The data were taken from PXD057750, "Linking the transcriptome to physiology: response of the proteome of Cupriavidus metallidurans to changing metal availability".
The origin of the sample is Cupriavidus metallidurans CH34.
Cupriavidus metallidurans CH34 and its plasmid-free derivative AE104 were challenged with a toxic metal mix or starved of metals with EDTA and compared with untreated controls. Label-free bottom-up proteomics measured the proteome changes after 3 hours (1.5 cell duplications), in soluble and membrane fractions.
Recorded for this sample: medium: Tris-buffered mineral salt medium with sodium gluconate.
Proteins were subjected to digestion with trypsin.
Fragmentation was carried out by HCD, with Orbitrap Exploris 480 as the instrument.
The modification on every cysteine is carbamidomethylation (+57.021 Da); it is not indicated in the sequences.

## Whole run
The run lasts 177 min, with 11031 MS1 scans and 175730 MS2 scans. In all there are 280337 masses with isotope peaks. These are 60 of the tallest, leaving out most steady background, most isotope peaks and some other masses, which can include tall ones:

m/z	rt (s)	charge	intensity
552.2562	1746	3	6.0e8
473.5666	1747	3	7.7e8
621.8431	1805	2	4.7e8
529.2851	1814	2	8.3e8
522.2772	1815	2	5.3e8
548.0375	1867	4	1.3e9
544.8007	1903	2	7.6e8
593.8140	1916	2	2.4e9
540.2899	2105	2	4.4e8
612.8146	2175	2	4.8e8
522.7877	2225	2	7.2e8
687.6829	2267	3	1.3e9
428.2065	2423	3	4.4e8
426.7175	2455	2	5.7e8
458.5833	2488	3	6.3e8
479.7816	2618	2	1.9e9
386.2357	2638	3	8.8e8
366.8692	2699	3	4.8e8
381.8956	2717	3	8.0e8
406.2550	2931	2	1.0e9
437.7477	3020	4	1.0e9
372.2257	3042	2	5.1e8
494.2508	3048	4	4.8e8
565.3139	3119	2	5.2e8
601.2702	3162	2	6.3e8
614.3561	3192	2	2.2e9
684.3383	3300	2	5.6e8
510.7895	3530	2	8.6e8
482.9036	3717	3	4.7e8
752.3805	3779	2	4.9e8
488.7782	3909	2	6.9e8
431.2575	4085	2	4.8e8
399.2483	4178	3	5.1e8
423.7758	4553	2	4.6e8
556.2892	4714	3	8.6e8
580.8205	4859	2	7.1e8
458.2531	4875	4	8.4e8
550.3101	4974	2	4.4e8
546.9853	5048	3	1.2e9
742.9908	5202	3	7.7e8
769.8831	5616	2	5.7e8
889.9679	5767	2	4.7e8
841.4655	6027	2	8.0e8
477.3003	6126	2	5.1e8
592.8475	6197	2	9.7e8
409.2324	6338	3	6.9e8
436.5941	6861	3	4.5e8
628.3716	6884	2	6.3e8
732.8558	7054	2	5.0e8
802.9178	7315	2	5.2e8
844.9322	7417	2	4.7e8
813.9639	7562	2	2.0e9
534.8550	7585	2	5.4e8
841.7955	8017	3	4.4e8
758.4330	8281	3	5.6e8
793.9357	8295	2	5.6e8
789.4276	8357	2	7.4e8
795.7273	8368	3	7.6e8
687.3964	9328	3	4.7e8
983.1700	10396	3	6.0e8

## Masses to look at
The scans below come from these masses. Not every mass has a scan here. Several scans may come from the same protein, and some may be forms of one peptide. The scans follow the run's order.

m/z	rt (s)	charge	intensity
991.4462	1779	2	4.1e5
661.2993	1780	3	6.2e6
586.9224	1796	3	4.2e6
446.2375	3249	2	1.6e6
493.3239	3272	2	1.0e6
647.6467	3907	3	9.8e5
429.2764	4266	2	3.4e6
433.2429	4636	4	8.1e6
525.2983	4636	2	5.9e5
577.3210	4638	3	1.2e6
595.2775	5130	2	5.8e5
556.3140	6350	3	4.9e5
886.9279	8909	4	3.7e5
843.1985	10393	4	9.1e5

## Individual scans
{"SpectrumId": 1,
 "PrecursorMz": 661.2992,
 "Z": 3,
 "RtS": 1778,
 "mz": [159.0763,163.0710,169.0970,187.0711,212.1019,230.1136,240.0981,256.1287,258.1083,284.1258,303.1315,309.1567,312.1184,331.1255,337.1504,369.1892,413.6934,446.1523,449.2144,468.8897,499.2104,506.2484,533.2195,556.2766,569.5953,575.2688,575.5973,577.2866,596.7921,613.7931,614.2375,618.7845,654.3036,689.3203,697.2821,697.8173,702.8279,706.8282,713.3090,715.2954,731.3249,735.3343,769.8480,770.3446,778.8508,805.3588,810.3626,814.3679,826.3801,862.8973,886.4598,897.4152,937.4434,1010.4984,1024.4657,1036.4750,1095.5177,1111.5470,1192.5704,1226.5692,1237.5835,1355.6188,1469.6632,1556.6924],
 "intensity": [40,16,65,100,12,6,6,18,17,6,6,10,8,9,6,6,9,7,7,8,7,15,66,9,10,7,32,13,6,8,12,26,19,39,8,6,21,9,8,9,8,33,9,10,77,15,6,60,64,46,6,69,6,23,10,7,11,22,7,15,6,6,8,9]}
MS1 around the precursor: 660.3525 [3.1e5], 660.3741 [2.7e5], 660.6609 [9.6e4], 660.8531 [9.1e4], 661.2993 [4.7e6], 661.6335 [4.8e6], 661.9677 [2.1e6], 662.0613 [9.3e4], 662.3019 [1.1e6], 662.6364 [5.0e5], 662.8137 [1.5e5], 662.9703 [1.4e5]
Marked peaks: 163.07 = y2, 533.22 = y6, 689.32 = y7, 826.38 = y8, 413.69 = y8++, 897.42 = y9, 449.21 = y9++, 1010.50 = y10, 1111.55 = y11, 556.28 = y11++, 1226.57 = y12, 613.79 = y12++, 1355.62 = y13, 706.83 = y14++, 1469.66 = y15, 735.33 = y15++, 1556.69 = y16, 778.85 = y16++, 814.37 = y17++, 862.90 = y18++, 575.60 = y18+++, 187.07 = b2, 258.11 = b3, 303.13 = y4-H2O, 697.82 = y14-H2O++, 769.85 = y16-H2O++, 805.36 = y17-H2O++, 240.10 = b3-H2O, 337.15 = b4-H2O, 159.08 = a2, 230.11 = a3, 169.10 = internal AP, 256.13 = internal PAS, 284.13 = internal DAP, 331.13 = internal SGGE, 369.19 = internal RPN[Deamidated], 499.21 = internal PASGGE, 506.25 = internal HRPN[Deamidated], 770.34 = y16-H2O++ isotope
Peptide call: ADAPASGGEDTLAHRPN[Deamidated]GTSG, probability 0.95

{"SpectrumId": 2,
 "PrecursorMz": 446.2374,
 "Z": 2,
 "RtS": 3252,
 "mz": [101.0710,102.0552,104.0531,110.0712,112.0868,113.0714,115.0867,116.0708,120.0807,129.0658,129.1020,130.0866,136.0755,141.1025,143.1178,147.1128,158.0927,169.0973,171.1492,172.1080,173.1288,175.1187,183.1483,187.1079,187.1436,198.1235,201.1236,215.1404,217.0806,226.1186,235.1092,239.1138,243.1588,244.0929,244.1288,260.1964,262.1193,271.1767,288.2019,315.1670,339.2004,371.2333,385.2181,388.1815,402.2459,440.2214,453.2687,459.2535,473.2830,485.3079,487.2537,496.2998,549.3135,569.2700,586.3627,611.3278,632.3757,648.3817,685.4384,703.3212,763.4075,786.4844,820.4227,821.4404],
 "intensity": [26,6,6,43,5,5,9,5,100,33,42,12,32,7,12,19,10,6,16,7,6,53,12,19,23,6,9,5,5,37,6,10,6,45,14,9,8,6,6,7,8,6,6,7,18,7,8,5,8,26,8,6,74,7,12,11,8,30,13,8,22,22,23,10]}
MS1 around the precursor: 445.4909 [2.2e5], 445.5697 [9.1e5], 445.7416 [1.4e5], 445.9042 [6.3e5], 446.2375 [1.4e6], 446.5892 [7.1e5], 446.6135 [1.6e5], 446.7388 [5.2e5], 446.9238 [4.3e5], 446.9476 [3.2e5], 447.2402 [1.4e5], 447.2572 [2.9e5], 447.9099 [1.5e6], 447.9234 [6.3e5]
Marked peaks: 175.12 = y1, 288.20 = y2, 402.25 = y3, 549.31 = y4, 648.38 = y5, 763.41 = y6, 820.42 = y7, 129.07 = b2, 244.09 = b3, 158.09 = y1-NH3, 271.18 = y2-NH3, 385.22 = y3-NH3, 101.07 = a2, 262.12 = internal FN, 112.09 = R-NH3 immonium, 120.08 = F immonium
Peptide call: AGDVFNIR, probability 0.99

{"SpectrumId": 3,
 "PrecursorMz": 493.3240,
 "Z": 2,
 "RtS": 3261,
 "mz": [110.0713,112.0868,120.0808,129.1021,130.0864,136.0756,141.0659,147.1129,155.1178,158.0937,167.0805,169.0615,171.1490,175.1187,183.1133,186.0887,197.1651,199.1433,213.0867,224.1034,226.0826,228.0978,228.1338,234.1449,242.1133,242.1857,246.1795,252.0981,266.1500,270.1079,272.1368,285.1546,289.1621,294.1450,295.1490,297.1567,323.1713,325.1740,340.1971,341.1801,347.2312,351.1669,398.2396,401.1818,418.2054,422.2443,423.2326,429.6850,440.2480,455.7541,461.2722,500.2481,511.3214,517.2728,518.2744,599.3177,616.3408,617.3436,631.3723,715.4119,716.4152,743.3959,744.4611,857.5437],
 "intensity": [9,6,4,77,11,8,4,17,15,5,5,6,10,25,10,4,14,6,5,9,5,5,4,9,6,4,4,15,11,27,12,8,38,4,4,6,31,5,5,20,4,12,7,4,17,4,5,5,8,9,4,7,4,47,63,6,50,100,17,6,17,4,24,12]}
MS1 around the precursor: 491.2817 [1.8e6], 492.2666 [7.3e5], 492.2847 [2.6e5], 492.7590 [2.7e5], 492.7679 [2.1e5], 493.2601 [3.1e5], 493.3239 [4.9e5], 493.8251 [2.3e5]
Marked peaks: 147.11 = y1, 234.14 = y2, 347.23 = y3, 461.27 = y4, 631.37 = y6, 744.46 = y7, 857.54 = y8, 242.19 = b2, 129.10 = y1-H2O, 130.09 = y1-NH3
Peptide call: KLIGLNLSK, probability 0.90

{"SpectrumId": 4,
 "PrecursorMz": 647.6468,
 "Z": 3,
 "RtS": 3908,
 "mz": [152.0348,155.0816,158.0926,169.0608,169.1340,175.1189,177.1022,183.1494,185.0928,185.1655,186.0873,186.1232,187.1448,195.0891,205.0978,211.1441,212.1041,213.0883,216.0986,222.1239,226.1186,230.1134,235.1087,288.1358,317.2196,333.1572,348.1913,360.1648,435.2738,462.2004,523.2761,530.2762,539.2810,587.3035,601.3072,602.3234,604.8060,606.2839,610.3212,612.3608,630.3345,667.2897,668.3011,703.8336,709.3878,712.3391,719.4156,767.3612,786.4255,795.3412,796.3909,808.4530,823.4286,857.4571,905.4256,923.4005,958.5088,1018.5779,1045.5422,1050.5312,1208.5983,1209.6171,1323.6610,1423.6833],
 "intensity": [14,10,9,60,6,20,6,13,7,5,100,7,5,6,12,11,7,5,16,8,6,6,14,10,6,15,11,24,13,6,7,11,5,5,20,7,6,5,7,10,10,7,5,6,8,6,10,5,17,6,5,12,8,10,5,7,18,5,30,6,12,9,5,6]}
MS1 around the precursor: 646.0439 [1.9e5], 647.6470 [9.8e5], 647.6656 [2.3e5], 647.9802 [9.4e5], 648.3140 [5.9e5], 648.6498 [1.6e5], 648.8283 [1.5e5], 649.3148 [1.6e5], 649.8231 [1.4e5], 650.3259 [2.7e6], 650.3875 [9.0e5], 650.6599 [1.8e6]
Marked peaks: none made
Peptide call: unidentified

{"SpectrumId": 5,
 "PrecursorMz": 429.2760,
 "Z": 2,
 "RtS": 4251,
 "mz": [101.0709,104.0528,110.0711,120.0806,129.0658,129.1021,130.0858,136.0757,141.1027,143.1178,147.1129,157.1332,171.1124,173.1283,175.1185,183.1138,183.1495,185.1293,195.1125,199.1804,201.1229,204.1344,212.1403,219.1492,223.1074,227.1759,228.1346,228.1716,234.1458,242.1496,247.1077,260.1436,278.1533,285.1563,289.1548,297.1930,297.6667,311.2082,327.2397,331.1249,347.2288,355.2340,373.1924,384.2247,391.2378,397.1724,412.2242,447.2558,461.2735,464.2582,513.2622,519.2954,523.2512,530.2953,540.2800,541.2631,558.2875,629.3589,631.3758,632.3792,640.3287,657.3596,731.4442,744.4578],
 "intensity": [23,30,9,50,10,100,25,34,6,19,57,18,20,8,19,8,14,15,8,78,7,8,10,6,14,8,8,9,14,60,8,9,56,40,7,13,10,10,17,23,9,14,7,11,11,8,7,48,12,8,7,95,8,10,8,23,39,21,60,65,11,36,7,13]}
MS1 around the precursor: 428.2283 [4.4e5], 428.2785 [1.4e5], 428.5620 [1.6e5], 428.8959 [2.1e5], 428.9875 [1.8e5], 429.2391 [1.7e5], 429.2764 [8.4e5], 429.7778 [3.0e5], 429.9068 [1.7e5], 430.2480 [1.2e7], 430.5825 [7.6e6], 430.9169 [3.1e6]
Against scan 3, this peptide measures about 128.10 Da lighter. Shared peaks include that scan's y1, y2, y3, y4, y6 and y7.
Marked peaks: 147.11 = y1, 234.15 = y2, 347.23 = y3, 461.27 = y4, 631.38 = y6, 744.46 = y7, 227.18 = b2, 129.10 = y1-H2O, 130.09 = y1-NH3, 199.18 = a2
Peptide call: LIGLNLSK, probability 0.95
Further peaks fit a co-eluting peptide: KVSDQVIAGLMK, charge 3, m/z 430.25; its peaks: 228.17 = b2, 278.15 = y2, 391.24 = y3, 519.30 = y5, 558.29 = b5, 632.38 = y6, 657.36 = b6, 731.44 = y7

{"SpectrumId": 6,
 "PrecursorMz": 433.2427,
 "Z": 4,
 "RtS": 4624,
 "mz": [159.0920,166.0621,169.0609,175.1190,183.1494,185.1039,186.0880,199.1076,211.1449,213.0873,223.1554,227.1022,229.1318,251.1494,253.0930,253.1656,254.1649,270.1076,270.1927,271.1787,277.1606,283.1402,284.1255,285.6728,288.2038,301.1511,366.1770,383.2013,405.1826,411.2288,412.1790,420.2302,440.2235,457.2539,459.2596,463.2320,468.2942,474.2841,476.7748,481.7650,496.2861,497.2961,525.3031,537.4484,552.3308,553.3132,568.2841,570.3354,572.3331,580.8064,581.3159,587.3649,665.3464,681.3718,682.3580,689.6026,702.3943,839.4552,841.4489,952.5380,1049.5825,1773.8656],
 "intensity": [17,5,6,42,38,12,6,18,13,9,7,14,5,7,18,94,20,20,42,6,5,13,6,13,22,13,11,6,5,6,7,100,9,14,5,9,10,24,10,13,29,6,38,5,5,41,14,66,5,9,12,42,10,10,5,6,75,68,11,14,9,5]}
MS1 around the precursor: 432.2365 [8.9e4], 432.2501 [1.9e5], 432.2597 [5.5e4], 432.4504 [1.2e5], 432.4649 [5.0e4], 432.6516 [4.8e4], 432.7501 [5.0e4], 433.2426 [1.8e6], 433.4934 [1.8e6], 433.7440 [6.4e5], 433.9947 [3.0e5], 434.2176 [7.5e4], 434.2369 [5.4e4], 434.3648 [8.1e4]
Marked peaks: 175.12 = y1, 288.20 = y2, 474.28 = y3, 587.36 = y4, 702.39 = y5, 839.46 = y6, 420.23 = y6++, 952.54 = y7, 476.77 = y7++, 1049.58 = y8, 525.30 = y8++, 682.36 = y11++, 270.19 = b2, 496.29 = b4, 553.31 = b5, 277.16 = b5++, 681.37 = b6, 271.18 = y2-NH3, 457.25 = y3-NH3, 229.13 = y3-NH3++, 570.34 = y4-NH3, 285.67 = y4-NH3++, 411.23 = y6-H2O++, 580.81 = y9-NH3++, 253.17 = b2-NH3, 468.29 = a4, 183.15 = internal PL-CO, 186.09 = internal GQ, 199.11 = internal PE-CO, 211.14 = internal PL, 223.16 = internal LH-CO, 227.10 = internal PE, 251.15 = internal LH, 253.09 = internal HD, 283.14 = internal GQP, 284.13 = internal PEG, 366.18 = internal LHD, 383.20 = internal RPE, 440.22 = internal RPEG, 463.23 = internal PLHD, 159.09 = W immonium
Peptide call: IRPEGQPLHDLWLR, probability 0.99

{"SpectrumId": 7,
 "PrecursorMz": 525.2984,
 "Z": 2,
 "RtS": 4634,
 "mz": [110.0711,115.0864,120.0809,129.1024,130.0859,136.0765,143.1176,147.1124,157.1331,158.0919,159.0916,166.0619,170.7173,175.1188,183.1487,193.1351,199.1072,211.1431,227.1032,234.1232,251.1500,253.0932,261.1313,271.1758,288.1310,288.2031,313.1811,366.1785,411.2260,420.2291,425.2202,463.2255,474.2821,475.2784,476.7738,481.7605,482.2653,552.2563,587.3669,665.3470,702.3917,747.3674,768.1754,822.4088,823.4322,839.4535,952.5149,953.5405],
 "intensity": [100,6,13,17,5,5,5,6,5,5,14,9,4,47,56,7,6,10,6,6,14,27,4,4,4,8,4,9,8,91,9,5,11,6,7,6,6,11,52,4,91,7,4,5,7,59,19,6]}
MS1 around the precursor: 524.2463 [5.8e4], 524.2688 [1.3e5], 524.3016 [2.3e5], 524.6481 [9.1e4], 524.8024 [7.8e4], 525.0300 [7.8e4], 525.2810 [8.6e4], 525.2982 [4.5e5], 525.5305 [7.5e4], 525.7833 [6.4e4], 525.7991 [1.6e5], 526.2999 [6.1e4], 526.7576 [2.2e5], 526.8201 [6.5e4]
Compared with scan 6, the neutral mass is about 680.36 Da lighter. The two peak together, so the shorter may have broken off the longer in the ion source. Recurring here: that scan's y1, y2, y3, y4, y5, y6, y6++ and y7++.
Marked peaks: 175.12 = y1, 288.20 = y2, 474.28 = y3, 587.37 = y4, 702.39 = y5, 839.45 = y6, 420.23 = y6++, 476.77 = y7++, 211.14 = b2, 463.23 = b4, 158.09 = y1-NH3, 271.18 = y2-NH3, 411.23 = y6-H2O++, 193.14 = b2-H2O, 183.15 = a2, 251.15 = internal LH, 253.09 = internal HD, 366.18 = internal LHD, 552.26 = internal HDLW, 110.07 = H immonium, 159.09 = W immonium
Peptide call: PLHDLWLR, probability 0.99

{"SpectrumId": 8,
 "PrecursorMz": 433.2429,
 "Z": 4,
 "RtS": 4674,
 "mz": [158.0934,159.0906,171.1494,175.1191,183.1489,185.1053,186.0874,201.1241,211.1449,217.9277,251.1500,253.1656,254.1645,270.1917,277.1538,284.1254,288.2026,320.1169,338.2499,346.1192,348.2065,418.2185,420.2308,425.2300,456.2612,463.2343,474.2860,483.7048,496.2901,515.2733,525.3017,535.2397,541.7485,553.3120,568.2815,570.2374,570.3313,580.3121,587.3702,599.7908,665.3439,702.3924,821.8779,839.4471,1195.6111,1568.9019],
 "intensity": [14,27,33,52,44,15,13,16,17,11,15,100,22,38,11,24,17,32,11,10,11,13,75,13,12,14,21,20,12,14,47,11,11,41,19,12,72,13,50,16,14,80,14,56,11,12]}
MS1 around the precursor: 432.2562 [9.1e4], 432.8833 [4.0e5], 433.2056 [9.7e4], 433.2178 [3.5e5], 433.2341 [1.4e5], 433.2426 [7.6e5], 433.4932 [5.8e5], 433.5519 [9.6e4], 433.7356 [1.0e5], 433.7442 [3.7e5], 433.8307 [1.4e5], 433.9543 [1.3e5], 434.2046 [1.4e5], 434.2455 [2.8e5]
The same precursor as scan 6. The peaks in common include scan 6's y1, y2, y3, y4, y5, y6, y6++ and y8++.
Marked peaks: 175.12 = y1, 288.20 = y2, 474.29 = y3, 587.37 = y4, 702.39 = y5, 839.45 = y6, 420.23 = y6++, 525.30 = y8++, 270.19 = b2, 496.29 = b4, 553.31 = b5, 277.15 = b5++, 158.09 = y1-NH3, 570.33 = y4-NH3, 580.31 = y9-H2O++, 253.17 = b2-NH3, 183.15 = internal PL-CO, 186.09 = internal GQ, 211.14 = internal PL, 251.15 = internal LH, 284.13 = internal PEG, 348.21 = internal PLH, 463.23 = internal PLHD, 159.09 = W immonium
Peptide call: IRPEGQPLHDLWLR, probability 0.99

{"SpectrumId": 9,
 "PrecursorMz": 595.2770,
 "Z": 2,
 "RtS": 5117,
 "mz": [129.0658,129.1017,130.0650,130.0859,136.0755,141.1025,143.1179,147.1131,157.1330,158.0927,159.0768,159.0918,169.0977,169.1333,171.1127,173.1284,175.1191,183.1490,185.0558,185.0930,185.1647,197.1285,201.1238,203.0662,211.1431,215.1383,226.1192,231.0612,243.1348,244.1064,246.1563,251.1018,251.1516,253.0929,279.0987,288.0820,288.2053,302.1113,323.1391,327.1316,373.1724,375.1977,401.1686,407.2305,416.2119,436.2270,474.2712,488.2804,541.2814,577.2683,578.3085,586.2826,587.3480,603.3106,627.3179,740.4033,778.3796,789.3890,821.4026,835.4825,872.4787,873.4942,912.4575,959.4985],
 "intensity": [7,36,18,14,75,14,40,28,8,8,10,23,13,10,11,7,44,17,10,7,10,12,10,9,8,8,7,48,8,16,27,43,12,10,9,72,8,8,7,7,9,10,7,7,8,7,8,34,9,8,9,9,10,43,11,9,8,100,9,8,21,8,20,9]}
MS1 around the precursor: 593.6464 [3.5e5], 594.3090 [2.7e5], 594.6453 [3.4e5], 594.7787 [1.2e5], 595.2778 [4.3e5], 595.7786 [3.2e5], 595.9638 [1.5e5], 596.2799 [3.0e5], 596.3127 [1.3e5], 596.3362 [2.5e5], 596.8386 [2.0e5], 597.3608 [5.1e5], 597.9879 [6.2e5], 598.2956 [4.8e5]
Marked peaks: 175.12 = y1, 246.16 = y2, 375.20 = y3, 488.28 = y4, 603.31 = y5, 789.39 = y6, 959.50 = y8, 231.06 = b2, 288.08 = b3, 401.17 = b4, 158.09 = y1-NH3, 203.07 = a2, 373.17 = a4, 159.09 = W immonium
Peptide call: DDGLWDIEAR, probability 0.99

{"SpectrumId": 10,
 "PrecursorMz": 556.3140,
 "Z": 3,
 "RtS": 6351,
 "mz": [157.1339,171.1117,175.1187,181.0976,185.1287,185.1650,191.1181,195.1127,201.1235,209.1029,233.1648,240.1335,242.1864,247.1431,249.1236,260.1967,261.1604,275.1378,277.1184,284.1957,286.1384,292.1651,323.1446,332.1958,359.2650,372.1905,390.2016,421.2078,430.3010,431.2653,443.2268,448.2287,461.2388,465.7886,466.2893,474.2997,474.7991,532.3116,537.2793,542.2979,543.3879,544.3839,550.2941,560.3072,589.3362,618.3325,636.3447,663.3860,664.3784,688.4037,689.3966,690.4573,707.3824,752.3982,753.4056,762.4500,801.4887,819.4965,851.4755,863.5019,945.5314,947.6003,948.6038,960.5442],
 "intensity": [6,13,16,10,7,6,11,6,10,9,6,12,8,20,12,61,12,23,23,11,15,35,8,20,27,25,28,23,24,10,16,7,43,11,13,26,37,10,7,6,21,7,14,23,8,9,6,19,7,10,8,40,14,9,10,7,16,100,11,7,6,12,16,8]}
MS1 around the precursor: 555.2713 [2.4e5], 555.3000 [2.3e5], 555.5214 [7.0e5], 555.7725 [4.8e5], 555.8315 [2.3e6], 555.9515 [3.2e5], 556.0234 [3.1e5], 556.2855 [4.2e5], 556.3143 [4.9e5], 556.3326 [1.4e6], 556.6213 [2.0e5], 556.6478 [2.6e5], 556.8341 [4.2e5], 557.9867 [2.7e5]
Marked peaks: 175.12 = y1, 550.29 = y4, 663.39 = y5, 332.20 = y5++, 762.45 = y6, 863.50 = y7, 960.54 = y8, 209.10 = b2, 323.14 = b3, 537.28 = b5, 636.34 = b6, 707.38 = b7, 689.40 = b13++, 664.38 = y12-NH3++, 618.33 = b6-H2O
Peptide call: AHNITVAPTVLFLDR, probability 0.90

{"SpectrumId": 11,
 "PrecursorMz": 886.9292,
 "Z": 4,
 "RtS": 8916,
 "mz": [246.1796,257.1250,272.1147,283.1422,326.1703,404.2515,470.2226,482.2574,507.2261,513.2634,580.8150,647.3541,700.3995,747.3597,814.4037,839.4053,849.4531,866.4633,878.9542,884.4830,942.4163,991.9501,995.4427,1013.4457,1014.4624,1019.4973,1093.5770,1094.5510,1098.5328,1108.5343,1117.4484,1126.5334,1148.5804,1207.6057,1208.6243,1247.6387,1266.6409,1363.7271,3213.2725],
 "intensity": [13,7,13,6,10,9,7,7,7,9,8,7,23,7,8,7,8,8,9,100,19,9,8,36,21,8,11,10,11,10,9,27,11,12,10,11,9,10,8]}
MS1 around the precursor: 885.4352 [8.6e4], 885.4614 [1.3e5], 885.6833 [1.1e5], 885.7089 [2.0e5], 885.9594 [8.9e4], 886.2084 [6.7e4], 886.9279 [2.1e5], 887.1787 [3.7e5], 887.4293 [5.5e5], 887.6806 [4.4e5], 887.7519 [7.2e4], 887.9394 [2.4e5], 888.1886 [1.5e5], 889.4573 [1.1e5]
Marked peaks: none made
Peptide call: not identified

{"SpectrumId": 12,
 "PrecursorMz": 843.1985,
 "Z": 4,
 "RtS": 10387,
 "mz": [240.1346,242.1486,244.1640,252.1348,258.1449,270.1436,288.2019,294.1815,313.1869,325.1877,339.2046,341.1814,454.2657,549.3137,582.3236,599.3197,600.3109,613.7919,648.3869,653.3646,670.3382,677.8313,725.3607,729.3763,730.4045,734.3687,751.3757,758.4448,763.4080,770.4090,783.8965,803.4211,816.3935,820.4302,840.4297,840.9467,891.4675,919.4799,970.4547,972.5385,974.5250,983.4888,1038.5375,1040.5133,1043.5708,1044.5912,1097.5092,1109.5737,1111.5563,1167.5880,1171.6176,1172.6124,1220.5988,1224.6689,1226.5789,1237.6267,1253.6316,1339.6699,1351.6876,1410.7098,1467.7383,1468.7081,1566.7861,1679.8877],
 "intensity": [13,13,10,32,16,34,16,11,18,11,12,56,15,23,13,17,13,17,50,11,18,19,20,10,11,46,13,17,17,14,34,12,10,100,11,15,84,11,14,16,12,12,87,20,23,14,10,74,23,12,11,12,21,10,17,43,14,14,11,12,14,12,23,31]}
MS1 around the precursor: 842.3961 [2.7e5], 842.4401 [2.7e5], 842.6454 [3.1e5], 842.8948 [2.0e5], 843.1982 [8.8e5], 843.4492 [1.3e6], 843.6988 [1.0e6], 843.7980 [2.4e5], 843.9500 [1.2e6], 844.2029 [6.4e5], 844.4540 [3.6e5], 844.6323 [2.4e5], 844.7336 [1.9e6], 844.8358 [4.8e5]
Against scan 2, the neutral mass is about 2478.30 Da heavier. Recurring here: scan 2's y2, y4, y5, y6 and y7.
Marked peaks: 288.20 = y2, 549.31 = y4, 648.39 = y5, 763.41 = y6, 820.43 = y7, 891.47 = y8, 1038.54 = y9, 1109.57 = y10, 1237.63 = y11, 258.14 = b3, 1226.58 = b12, 613.79 = b12++, 1339.67 = b13, 670.34 = b13++, 1410.71 = b14, 1467.74 = b15, 734.37 = b15++, 1566.79 = b16, 783.90 = b16++, 1679.89 = b17, 840.43 = b17++, 1220.60 = y11-NH3, 240.13 = b3-H2O, 339.20 = b4-H2O, 725.36 = b15-H2O++, 242.15 = internal IQ, 252.13 = internal PTA-H2O, 270.14 = internal PTA, 313.19 = internal AIQ, 341.18 = internal PTAA, 454.27 = internal PTAAI, 582.32 = internal PTAAIQ
Peptide call: LGSVAGCTHLTELAGVLPTAAIQAFAGDVFNIR, probability 0.99

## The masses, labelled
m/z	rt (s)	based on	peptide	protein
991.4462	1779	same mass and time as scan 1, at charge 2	ADAPASGGEDTLAHRPN[Deamidated]GTSG	DUF2889 domain-containing protein (Q1LR72)
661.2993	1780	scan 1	ADAPASGGEDTLAHRPN[Deamidated]GTSG	DUF2889 domain-containing protein (Q1LR72)
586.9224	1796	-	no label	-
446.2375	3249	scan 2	AGDVFNIR	DUF2889 domain-containing protein (Q1LR72)
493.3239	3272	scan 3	KLIGLNLSK	DUF2889 domain-containing protein (Q1LR72)
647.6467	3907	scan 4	no label	-
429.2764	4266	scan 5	LIGLNLSK	DUF2889 domain-containing protein (Q1LR72)
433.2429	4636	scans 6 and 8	IRPEGQPLHDLWLR	DUF2889 domain-containing protein (Q1LR72)
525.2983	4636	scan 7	PLHDLWLR	DUF2889 domain-containing protein (Q1LR72)
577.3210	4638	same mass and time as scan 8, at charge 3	IRPEGQPLHDLWLR	DUF2889 domain-containing protein (Q1LR72)
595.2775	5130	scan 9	DDGLWDIEAR	DUF2889 domain-containing protein (Q1LR72)
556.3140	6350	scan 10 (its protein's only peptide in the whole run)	AHNITVAPTVLFLDR	Thioredoxin-like fold domain-containing protein (Q1LRV6) (rests on one peptide)
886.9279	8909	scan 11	no label	-
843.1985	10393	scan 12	LGSVAGCTHLTELAGVLPTAAIQAFAGDVFNIR	DUF2889 domain-containing protein (Q1LR72)

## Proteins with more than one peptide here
- Scans 1, 2, 3, 5, 6, 7, 8, 9 and 12: 8 peptides of DUF2889 domain-containing protein (Rmet_0468, Q1LR72). These scans cover residues 55-64, 80-93, 127-135, 145-177 and 233-253 of its 253 residues.